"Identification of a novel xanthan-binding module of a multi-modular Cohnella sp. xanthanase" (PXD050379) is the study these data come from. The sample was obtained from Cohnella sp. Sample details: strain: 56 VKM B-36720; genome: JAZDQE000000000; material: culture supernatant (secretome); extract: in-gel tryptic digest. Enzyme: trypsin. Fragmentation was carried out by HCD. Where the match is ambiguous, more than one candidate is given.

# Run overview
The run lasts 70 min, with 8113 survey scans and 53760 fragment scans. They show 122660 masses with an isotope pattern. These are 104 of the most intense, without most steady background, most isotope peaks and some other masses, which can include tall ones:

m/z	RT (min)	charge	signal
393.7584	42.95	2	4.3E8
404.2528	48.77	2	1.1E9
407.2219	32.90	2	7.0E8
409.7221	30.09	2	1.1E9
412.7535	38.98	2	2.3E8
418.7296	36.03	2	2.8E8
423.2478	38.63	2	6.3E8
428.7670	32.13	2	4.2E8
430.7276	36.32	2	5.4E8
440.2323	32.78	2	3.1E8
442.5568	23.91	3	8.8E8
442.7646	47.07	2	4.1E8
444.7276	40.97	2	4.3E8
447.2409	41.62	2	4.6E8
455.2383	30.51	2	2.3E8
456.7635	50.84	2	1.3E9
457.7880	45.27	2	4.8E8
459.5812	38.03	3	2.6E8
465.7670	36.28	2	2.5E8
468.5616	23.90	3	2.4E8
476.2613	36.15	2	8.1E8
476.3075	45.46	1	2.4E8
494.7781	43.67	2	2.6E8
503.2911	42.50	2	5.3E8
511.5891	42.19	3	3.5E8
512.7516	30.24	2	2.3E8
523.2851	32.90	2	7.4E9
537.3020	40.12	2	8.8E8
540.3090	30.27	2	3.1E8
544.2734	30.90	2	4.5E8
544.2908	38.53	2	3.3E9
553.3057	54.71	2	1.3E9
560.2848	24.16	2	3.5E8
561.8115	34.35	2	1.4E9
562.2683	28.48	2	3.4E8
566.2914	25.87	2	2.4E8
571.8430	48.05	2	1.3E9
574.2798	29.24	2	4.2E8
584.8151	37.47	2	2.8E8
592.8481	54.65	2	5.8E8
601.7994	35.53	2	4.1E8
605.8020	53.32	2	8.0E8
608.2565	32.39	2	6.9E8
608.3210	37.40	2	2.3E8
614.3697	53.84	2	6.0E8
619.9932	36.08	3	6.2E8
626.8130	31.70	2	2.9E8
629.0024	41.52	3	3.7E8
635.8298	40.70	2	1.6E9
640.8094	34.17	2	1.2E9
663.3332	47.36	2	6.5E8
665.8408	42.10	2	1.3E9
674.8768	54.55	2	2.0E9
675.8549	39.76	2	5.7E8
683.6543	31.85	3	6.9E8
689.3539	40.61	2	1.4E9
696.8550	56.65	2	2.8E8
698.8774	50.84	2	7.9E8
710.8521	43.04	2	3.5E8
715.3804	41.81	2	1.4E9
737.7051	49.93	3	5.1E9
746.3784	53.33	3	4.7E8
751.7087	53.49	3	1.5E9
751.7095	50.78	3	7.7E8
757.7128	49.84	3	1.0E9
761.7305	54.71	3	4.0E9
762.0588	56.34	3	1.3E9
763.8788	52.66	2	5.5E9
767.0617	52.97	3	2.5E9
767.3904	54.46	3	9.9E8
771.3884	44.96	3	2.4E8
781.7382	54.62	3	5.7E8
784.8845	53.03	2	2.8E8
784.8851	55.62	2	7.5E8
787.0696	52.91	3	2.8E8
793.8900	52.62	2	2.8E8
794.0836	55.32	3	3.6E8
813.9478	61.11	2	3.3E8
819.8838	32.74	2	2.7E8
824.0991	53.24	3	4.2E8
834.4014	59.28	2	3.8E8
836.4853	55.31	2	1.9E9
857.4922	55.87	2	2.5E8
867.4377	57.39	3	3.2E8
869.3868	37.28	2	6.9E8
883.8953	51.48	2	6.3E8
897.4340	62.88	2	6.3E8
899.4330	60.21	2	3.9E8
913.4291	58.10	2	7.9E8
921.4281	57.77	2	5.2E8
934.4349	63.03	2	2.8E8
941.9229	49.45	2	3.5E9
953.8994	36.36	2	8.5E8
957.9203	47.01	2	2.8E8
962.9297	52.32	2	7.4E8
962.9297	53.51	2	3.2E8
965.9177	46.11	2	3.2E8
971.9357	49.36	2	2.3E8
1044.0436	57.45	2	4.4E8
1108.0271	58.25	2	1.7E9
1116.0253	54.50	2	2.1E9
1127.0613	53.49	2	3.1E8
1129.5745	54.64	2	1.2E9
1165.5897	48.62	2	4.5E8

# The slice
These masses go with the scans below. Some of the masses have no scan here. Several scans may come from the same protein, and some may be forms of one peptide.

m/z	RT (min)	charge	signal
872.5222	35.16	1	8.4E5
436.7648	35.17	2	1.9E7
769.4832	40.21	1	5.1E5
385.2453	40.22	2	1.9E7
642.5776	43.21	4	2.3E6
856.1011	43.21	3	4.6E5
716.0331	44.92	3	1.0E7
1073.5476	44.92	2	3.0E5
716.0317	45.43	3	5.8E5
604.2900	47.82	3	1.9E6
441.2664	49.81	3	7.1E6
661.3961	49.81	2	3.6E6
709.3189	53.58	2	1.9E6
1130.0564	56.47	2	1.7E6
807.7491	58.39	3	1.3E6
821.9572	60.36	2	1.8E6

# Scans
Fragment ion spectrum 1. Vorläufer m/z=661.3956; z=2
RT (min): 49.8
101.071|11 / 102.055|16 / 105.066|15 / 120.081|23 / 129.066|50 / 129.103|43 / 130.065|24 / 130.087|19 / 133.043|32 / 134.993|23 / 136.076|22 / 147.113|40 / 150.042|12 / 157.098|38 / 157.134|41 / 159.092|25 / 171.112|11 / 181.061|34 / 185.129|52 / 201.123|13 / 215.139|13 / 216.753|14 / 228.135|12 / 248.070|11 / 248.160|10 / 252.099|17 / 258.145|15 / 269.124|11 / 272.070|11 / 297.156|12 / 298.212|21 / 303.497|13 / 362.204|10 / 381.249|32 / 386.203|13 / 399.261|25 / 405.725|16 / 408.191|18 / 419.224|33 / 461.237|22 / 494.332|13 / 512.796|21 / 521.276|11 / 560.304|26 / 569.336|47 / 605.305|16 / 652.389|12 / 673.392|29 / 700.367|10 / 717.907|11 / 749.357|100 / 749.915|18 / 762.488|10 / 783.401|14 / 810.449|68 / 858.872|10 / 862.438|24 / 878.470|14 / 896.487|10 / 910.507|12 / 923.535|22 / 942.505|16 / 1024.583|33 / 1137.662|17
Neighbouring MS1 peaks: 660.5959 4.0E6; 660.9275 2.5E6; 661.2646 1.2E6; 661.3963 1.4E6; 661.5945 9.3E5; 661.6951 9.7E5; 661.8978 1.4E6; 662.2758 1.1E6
Assignment: ALLTIHLVGGAEK
Estimated probability: 0.99
From: Fibronectin type III domain-containing protein (KB449_20585, A0ABT6TLD7, Cohnella hashimotonis)
Peak labels:
GA-CO internal	101.071
immonium E	102.055
GA internal	129.066
y1-H2O	129.103
y1-NH3	130.087
y1	147.113
VG internal	157.098
a2	157.134
b2	185.129
LT internal	215.139
y2-H2O	258.145
b3	298.212
b4-H2O	381.249
y4-H2O	386.203
b4	399.261
y8²⁺	405.725
y5	461.237
b5-H2O	494.332
y10²⁺	512.796
y6	560.304
y11²⁺	569.336
precursor-H2O²⁺	652.389
y7	673.392
b7	762.488
y8	810.449
y9	923.535
y10	1024.583
y11	1137.662

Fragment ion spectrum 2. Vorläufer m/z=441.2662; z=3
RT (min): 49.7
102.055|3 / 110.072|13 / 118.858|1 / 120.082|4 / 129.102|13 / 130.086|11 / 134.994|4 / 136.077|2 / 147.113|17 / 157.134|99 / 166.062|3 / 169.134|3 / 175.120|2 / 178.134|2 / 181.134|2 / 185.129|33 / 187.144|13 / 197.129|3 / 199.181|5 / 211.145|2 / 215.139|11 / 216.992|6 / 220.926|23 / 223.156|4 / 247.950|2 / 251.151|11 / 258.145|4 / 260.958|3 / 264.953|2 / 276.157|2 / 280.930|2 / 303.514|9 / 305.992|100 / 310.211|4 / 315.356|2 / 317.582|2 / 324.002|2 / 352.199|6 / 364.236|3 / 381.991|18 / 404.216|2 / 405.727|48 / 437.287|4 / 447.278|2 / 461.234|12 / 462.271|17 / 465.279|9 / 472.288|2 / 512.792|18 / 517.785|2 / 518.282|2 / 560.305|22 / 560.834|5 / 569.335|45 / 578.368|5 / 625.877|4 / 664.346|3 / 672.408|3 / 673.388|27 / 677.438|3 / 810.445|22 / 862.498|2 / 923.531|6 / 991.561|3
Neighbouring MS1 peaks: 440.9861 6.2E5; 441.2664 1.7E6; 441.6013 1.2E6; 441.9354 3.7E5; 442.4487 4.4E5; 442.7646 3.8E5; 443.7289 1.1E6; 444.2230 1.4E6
Same neutral mass as scan 1, in a different charge state and at about the same time. Recurring here: scan 1's y5, y6, y7, y8, y8²⁺, y9, y10²⁺ and y11²⁺.
Assignment: ALLTIHLVGGAEK
Estimated probability: 0.99
From: Fibronectin type III domain-containing protein (KB449_20585, A0ABT6TLD7, Cohnella hashimotonis)
Peak labels:
immonium E	102.055
immonium H	110.072
y1-H2O	129.102
y1-NH3	130.086
y1	147.113
a2	157.134
b2	185.129
LT-CO internal	187.144
LT-H2O internal	197.129
LT internal	215.139
IH-CO internal	223.156
IH internal	251.151
y2-H2O	258.145
y2	276.157
TIH internal	352.199
IHL internal	364.236
y4	404.216
y8²⁺	405.727
y5	461.234
y9²⁺	462.271
LTIH internal	465.279
y10²⁺	512.792
y6	560.305
y11²⁺	569.335
y12²⁺	625.877
y7	673.388
y8	810.445
y9	923.531

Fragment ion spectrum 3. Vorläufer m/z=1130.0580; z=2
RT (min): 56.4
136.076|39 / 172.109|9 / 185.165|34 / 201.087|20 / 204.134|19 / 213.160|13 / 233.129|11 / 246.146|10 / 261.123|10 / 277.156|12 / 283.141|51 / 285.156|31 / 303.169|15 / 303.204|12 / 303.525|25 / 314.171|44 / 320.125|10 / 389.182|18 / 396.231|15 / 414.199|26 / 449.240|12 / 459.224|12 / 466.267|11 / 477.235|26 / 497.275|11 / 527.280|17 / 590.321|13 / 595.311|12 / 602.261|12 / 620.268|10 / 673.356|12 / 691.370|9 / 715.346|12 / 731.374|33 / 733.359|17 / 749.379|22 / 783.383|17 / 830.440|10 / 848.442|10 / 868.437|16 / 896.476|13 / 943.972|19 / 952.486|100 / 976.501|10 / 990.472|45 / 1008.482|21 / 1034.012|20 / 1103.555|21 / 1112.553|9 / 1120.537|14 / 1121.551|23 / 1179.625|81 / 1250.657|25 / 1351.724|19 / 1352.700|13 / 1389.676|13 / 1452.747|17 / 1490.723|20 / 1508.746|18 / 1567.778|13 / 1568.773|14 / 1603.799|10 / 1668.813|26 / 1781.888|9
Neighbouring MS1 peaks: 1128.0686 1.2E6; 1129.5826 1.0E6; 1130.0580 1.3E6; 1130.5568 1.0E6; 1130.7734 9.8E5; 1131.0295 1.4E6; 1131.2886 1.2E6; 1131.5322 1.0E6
Assignment: unidentified

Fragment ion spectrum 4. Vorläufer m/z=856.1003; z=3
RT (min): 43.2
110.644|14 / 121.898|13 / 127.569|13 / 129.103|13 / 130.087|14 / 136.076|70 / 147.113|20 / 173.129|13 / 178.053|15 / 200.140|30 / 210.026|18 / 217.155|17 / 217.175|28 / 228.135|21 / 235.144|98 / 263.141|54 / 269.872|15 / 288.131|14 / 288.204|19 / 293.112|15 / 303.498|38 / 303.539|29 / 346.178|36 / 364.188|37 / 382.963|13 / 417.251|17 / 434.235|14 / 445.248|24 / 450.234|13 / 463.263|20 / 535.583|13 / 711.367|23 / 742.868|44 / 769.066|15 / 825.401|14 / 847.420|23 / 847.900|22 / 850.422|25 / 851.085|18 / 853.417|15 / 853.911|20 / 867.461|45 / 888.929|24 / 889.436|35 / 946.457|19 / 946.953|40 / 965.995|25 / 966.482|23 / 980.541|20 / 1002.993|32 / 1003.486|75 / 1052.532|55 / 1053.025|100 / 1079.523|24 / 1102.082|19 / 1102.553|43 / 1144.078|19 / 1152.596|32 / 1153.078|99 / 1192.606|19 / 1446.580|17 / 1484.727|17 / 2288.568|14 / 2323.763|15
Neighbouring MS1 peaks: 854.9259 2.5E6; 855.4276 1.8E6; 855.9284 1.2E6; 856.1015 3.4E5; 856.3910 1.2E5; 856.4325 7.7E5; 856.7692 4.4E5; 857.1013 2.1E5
Assignment: VYTVVLDAGHGGSDSGAIGVSGKYEK
Estimated probability: 0.90
From: N-acetylmuramoyl-L-alanine amidase (KB449_11295, A0ABT6TI73, Cohnella hashimotonis)
Peak labels:
y1-H2O	129.103
y1-NH3	130.087
immonium Y	136.076
y1	147.113
a2	235.144
b2	263.141
b3-H2O	346.178
b3	364.188
y8²⁺	434.235
b4-H2O	445.248
b4	463.263
y6	711.367
b18²⁺	850.422
y18²⁺	853.417
y8	867.461
y19²⁺	888.929
y19²⁺ isotope	889.436
y20²⁺	946.457
y20²⁺ isotope	946.953
y9	980.541
y21²⁺	1002.993
y21²⁺ isotope	1003.486
y22²⁺	1052.532
y22²⁺ isotope	1053.025
y24-NH3²⁺	1144.078
y24²⁺	1152.596

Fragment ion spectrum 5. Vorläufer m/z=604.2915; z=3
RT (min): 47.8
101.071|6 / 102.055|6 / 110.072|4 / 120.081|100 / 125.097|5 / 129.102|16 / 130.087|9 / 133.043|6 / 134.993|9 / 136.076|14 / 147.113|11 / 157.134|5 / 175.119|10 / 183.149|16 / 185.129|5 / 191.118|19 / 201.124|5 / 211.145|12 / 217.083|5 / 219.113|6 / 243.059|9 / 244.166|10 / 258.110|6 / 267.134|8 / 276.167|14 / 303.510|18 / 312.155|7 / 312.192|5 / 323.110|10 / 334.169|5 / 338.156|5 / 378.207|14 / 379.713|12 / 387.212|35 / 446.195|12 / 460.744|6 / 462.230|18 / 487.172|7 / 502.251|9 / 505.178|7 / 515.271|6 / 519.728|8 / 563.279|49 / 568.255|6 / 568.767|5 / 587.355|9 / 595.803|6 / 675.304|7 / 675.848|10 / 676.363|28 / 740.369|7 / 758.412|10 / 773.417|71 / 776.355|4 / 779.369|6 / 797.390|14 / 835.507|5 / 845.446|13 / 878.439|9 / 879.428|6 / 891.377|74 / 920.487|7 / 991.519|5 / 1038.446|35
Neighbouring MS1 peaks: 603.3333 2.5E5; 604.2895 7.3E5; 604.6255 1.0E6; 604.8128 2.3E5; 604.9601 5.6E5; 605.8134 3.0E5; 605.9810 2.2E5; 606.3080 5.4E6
Assignment: RPGGFC[Carbamidomethyl]TDFPLTGETR
Estimated probability: 0.99
From: M3 family oligoendopeptidase (KB449_04610, A0ABT6TD37, Cohnella hashimotonis)
Peak labels:
immonium E	102.055
immonium F	120.081
immonium C(cam)	133.043
y1	175.119
PL-CO internal	183.149
PL internal	211.145
TD internal	217.083
y2	276.167
PLT internal	312.192
b6²⁺	338.156
y7-H2O²⁺	378.207
y7²⁺	387.212
b8²⁺	446.195
y8²⁺	460.744
y4	462.230
b5	515.271
b9²⁺	519.728
y5	563.279
b10²⁺	568.255
b6	675.304
y6	676.363
y7	773.417
b7	776.355
b8	891.377
y8	920.487
b9	1038.446

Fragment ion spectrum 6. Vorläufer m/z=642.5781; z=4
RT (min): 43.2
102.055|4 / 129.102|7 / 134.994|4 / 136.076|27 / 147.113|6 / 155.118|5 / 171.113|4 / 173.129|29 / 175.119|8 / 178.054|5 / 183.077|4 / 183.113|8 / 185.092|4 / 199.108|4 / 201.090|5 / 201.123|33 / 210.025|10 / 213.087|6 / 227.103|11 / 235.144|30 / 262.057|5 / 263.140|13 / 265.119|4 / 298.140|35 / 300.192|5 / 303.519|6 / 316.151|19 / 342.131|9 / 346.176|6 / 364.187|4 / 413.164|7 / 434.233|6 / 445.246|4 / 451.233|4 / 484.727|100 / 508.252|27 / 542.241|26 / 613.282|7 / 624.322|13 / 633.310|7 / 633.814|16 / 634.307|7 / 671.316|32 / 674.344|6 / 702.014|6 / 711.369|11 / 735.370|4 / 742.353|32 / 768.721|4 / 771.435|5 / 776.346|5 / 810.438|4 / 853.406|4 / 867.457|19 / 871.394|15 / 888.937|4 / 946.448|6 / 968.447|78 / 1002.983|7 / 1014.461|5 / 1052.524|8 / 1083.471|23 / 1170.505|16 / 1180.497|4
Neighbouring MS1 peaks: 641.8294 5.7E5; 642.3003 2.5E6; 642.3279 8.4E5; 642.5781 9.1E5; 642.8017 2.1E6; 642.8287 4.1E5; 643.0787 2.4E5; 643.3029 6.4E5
Assignment: VYTVVLDAGHGGSDSGAIGVSGKYEK with an M+1 precursor
Estimated probability: 0.90
From: N-acetylmuramoyl-L-alanine amidase (KB449_11295, A0ABT6TI73, Cohnella hashimotonis)
Peak labels:
immonium E	102.055
y1-H2O	129.102
immonium Y	136.076
y1	147.113
a2	235.144
b2	263.140
TVV internal	300.192
b3-H2O	346.176
b3	364.187
y8²⁺	434.233
b4-H2O	445.246
y22³⁺	702.014
y6	711.369
y24³⁺	768.721
y7	810.438
y18²⁺	853.406
y8	867.457
y19²⁺	888.937
y20²⁺	946.448
y21²⁺	1002.983
y22²⁺	1052.524

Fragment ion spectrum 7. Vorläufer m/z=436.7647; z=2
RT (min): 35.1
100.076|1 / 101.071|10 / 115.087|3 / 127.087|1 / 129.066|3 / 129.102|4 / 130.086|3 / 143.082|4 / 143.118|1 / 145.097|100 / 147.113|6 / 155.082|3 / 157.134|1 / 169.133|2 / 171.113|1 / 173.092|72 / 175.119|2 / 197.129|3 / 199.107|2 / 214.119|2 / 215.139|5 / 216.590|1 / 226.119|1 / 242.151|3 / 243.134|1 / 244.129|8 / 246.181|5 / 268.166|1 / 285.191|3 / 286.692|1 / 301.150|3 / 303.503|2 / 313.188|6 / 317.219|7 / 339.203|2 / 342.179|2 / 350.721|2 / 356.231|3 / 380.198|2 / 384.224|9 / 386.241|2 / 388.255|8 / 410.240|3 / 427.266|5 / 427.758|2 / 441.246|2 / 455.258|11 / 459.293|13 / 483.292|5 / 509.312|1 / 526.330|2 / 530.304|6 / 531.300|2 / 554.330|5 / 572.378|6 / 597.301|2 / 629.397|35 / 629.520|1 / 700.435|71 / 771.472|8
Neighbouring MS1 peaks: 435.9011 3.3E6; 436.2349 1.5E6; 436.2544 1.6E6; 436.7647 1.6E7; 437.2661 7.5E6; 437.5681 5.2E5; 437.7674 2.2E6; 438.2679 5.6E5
Assignment: TAAGLAAAVK
Estimated probability: 0.99
From: N-acetylmuramoyl-L-alanine amidase (KB449_11295, A0ABT6TI73, Cohnella hashimotonis)
Peak labels:
AG-CO internal	101.071
AA-CO internal	115.087
AG internal	129.066
y1-H2O	129.102
y1-NH3	130.086
AA internal	143.082
GL-CO internal	143.118
a2	145.097
y1	147.113
b2-H2O	155.082
GL internal	171.113
b2	173.092
AAA internal	214.119
b3-H2O	226.119
AGL internal	242.151
b3	244.129
y2	246.181
y6²⁺	286.692
b4	301.150
AAGL internal	313.188
y3	317.219
y8²⁺	350.721
y9²⁺	386.241
y4	388.255
precursor-H2O²⁺	427.758
y5	459.293
y6	572.378
y7	629.397
y8	700.435
y9	771.472

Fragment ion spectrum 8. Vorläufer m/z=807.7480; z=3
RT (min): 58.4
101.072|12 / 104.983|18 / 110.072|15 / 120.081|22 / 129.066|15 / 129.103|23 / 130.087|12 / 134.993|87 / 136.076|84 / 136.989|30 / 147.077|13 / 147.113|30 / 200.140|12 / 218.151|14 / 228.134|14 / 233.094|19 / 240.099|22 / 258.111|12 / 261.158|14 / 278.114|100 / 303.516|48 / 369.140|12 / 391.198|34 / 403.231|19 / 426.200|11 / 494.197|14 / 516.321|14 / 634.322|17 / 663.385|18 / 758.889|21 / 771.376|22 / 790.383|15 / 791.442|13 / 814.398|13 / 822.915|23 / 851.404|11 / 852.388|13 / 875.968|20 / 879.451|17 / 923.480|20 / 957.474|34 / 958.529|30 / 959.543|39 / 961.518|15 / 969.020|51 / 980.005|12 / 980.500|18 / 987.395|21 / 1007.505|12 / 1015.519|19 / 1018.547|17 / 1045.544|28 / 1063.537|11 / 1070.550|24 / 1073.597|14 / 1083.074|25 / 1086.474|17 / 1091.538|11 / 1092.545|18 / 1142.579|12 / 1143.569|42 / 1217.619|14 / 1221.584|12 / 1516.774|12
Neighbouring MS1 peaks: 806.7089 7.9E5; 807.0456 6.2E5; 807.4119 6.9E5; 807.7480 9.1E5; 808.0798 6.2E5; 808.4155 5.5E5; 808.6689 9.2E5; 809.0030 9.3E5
Assignment: YNLAN[Deamidated]SIKADLFLSVHANSNTK
Estimated probability: 0.80
Runners-up: none of these 0.20
From: N-acetylmuramoyl-L-alanine amidase (KB449_11295, A0ABT6TI73, Cohnella hashimotonis), if the peptide is right
Peak labels:
immonium H	110.072
immonium F	120.081
y1-H2O	129.103
y1-NH3	130.087
immonium Y	136.076
y1	147.113
b2	278.114
b3	391.198
y6	634.322
y14²⁺	758.889
y7	771.376
y9	957.474
y18²⁺	980.500
y19-NH3²⁺	1007.505
a10	1063.537
y10	1070.550
b10	1091.538
y11	1217.619
y14	1516.774

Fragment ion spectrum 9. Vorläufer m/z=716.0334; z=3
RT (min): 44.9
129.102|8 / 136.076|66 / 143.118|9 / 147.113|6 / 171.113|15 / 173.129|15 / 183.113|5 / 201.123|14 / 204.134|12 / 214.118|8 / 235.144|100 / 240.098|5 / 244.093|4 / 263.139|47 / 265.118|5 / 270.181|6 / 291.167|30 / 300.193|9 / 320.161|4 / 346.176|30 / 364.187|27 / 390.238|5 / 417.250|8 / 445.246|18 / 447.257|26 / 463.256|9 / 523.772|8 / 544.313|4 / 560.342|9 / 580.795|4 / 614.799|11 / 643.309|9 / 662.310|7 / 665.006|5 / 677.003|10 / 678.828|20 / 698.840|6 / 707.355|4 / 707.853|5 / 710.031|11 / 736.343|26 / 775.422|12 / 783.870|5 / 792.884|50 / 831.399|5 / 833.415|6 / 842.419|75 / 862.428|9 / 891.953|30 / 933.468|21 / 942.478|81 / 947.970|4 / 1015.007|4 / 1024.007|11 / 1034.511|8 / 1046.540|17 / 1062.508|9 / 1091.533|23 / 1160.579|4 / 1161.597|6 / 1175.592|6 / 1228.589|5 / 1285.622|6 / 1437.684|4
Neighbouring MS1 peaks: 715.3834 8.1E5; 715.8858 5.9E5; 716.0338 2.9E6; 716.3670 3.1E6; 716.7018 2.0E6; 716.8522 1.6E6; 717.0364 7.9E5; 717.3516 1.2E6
Compared with scan 4, the neutral mass is about 420.20 Da lighter. Shared peaks include scan 4's b2, b3, b4 and y1. Moved by the same mass, divided by the ion's charge: scan 4's y6 to 291.167 (y3 here), y8 to 447.257 (y5 here), y9 to 560.342 (y6 here), y18²⁺ to 643.309 (y15²⁺ here), y19²⁺ to 678.828 (y16²⁺ here).
Assignment: VYTVVLDAGHGGSDSGAIGVSGK
Estimated probability: 0.99
From: N-acetylmuramoyl-L-alanine amidase (KB449_11295, A0ABT6TI73, Cohnella hashimotonis)
Peak labels:
y1-H2O	129.102
immonium Y	136.076
IG-CO internal	143.118
y1	147.113
IG internal	171.113
TV-CO internal	173.129
TV-H2O internal	183.113
TV internal	201.123
y2	204.134
a2	235.144
DAG internal	244.093
b2	263.139
YT internal	265.118
IGV internal	270.181
y3	291.167
TVV internal	300.193
b3-H2O	346.176
b3	364.187
y4	390.238
b4-H2O	445.246
y5	447.257
b4	463.256
b5-H2O	544.313
y6	560.342
y14²⁺	614.799
y15²⁺	643.309
y16²⁺	678.828
precursor-H2O³⁺	710.031
y17²⁺	736.343
y18²⁺	792.884
y19-H2O²⁺	833.415
y19²⁺	842.419
y20²⁺	891.953
y21-H2O²⁺	933.468
y21²⁺	942.478
y22-H2O²⁺	1015.007
y22²⁺	1024.007
y12	1034.511
y13	1091.533
y14	1228.589
y15	1285.622

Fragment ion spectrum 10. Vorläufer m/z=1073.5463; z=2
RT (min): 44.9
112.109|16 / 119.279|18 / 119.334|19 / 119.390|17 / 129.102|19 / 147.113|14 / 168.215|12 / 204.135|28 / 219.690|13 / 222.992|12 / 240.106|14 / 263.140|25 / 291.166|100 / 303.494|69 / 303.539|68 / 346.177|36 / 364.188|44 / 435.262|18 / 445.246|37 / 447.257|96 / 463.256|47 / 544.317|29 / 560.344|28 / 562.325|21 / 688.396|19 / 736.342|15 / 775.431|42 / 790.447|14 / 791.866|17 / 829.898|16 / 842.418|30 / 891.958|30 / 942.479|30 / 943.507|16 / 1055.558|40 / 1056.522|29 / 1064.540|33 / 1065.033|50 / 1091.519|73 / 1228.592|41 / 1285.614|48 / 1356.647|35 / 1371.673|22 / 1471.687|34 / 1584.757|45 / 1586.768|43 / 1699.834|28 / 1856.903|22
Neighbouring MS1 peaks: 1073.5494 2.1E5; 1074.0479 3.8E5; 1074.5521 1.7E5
Same neutral mass as scan 9, at another charge and at about the same time. The peaks in common include scan 9's y6, y13, y14, y15, y17²⁺, y19²⁺, y20²⁺ and y21²⁺.
Assignment: VYTVVLDAGHGGSDSGAIGVSGK
Estimated probability: 0.99
From: N-acetylmuramoyl-L-alanine amidase (KB449_11295, A0ABT6TI73, Cohnella hashimotonis)
Peak labels:
y1-H2O	129.102
y1	147.113
y2	204.135
b2	263.140
y3	291.166
b3-H2O	346.177
b3	364.188
a4	435.262
b4-H2O	445.246
y5	447.257
b4	463.256
b5-H2O	544.317
y6	560.344
b5	562.325
y8	688.396
y17²⁺	736.342
y9	775.431
b7	790.447
y19²⁺	842.418
y20²⁺	891.958
y21²⁺	942.479
b10	1055.558
precursor-H2O²⁺	1064.540
precursor-NH3²⁺	1065.033
y13	1091.519
y14	1228.592
y15	1285.614
y16	1356.647
b14	1371.673
y17	1471.687
y18	1584.757
b17	1586.768
b18	1699.834

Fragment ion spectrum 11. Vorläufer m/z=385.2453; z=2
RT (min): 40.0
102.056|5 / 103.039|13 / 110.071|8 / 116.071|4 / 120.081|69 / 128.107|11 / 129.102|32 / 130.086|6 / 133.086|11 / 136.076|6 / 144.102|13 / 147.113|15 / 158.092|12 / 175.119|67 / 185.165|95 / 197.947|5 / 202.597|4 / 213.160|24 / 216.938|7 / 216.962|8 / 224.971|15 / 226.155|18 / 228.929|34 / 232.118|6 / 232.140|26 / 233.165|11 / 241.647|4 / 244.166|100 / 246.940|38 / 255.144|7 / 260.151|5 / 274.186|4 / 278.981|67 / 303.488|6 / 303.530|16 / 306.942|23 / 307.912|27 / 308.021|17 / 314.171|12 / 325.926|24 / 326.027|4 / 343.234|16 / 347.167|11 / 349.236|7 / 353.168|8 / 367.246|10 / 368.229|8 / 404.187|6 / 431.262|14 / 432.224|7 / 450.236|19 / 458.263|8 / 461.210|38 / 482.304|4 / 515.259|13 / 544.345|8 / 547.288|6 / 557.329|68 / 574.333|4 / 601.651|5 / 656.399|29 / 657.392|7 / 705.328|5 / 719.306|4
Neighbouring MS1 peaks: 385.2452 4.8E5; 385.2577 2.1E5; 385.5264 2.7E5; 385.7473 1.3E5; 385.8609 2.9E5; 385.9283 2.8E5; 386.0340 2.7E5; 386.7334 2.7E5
Assignment: IVVDVPK
Estimated probability: 0.99
From: N-acetylmuramoyl-L-alanine amidase (KB449_11295, A0ABT6TI73, Cohnella hashimotonis)
Peak labels:
y1-H2O	129.102
y1-NH3	130.086
y1	147.113
a2	185.165
b2	213.160
y2-H2O	226.155
y2	244.166
VVD internal	314.171
y3	343.234
y4	458.263
y5	557.329
y6	656.399

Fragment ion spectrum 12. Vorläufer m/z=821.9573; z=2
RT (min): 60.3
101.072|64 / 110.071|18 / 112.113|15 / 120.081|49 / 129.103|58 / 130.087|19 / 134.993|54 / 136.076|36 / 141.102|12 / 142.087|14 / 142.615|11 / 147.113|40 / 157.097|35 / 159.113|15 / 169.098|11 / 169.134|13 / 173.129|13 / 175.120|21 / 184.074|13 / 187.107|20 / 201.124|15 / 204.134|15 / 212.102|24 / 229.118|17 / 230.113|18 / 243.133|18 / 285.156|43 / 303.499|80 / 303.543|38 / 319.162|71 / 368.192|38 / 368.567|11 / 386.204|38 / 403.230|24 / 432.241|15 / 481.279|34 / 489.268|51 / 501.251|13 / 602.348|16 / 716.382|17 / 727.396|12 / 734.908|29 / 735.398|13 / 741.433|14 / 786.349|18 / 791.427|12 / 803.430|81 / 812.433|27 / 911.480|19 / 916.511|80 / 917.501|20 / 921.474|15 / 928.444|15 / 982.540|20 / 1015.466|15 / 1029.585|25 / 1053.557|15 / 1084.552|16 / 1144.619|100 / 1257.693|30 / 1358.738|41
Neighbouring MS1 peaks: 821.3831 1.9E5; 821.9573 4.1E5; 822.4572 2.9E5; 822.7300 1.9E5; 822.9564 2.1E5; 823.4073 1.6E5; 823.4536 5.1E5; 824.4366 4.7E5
Assignment: not identified

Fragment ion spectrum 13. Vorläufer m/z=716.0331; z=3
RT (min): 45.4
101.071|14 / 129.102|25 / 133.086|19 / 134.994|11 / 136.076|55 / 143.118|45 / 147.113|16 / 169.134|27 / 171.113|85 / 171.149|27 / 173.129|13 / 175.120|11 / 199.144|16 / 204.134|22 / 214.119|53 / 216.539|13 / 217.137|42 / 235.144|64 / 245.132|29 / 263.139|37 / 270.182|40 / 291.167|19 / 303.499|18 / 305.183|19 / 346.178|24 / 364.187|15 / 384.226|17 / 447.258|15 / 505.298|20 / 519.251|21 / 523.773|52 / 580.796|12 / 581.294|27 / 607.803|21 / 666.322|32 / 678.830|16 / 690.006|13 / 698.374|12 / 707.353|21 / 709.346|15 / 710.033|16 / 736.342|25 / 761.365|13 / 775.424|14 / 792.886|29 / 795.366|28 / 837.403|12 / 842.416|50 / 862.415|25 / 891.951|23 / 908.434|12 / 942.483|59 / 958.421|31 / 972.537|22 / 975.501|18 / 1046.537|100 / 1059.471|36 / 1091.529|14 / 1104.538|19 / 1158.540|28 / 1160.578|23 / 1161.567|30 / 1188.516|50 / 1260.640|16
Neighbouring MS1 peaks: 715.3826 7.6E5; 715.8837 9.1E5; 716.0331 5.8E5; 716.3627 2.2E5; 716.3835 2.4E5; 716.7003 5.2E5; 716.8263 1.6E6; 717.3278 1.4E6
The same neutral mass as scan 10, in a different charge state. The peaks in common include scan 10's y3, y5, y9, y13, y17²⁺, y19²⁺, y20²⁺ and y21²⁺.
Assignment: VYTVVLDAGHGGSDSGAIGVSGK
Estimated probability: 0.99
From: N-acetylmuramoyl-L-alanine amidase (KB449_11295, A0ABT6TI73, Cohnella hashimotonis)
Peak labels:
y1-H2O	129.102
immonium Y	136.076
y1	147.113
y2	204.134
a2	235.144
b2-H2O	245.132
b2	263.139
IGV internal	270.182
y3	291.167
b3-H2O	346.178
b3	364.187
y5	447.258
y16²⁺	678.830
precursor-H2O³⁺	710.033
y17²⁺	736.342
y9	775.424
y18²⁺	792.886
y19²⁺	842.416
y20²⁺	891.951
y21²⁺	942.483
y13	1091.529
Probable second peptide in the scan: IC[Carbamidomethyl]SYAQGFAQMR (2+), giving y1 175.120, y6 709.346, y7 837.403, y8 908.434, y10 1158.540

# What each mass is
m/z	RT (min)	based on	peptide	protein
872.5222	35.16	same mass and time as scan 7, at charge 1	TAAGLAAAVK	N-acetylmuramoyl-L-alanine amidase (A0ABT6TI73)
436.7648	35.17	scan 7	TAAGLAAAVK	N-acetylmuramoyl-L-alanine amidase (A0ABT6TI73)
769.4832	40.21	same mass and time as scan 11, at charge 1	IVVDVPK	N-acetylmuramoyl-L-alanine amidase (A0ABT6TI73)
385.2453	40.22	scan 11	IVVDVPK	N-acetylmuramoyl-L-alanine amidase (A0ABT6TI73)
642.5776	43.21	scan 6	VYTVVLDAGHGGSDSGAIGVSGKYEK with an M+1 precursor	N-acetylmuramoyl-L-alanine amidase (A0ABT6TI73)
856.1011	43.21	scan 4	VYTVVLDAGHGGSDSGAIGVSGKYEK	N-acetylmuramoyl-L-alanine amidase (A0ABT6TI73)
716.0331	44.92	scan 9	VYTVVLDAGHGGSDSGAIGVSGK	N-acetylmuramoyl-L-alanine amidase (A0ABT6TI73)
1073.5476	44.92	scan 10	VYTVVLDAGHGGSDSGAIGVSGK	N-acetylmuramoyl-L-alanine amidase (A0ABT6TI73)
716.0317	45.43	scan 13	VYTVVLDAGHGGSDSGAIGVSGK	N-acetylmuramoyl-L-alanine amidase (A0ABT6TI73)
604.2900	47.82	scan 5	RPGGFC[Carbamidomethyl]TDFPLTGETR	M3 family oligoendopeptidase (A0ABT6TD37)
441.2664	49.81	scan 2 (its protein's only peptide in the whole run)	ALLTIHLVGGAEK	Fibronectin type III domain-containing protein (A0ABT6TLD7) (rests on one peptide)
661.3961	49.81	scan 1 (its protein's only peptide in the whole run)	ALLTIHLVGGAEK	Fibronectin type III domain-containing protein (A0ABT6TLD7) (rests on one peptide)
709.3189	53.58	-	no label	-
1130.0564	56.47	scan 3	no label	-
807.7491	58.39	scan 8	YNLAN[Deamidated]SIKADLFLSVHANSNTK (uncertain)	N-acetylmuramoyl-L-alanine amidase (A0ABT6TI73), if the peptide is right
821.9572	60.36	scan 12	no label	-

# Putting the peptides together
- Scans 4, 6, 7, 9, 10, 11 and 13: 4 peptides of N-acetylmuramoyl-L-alanine amidase (KB449_11295, A0ABT6TI73, Cohnella hashimotonis). These scans cover residues 236-242, 335-360 and 497-506 of its 512 residues. Scan 8 may belong here too.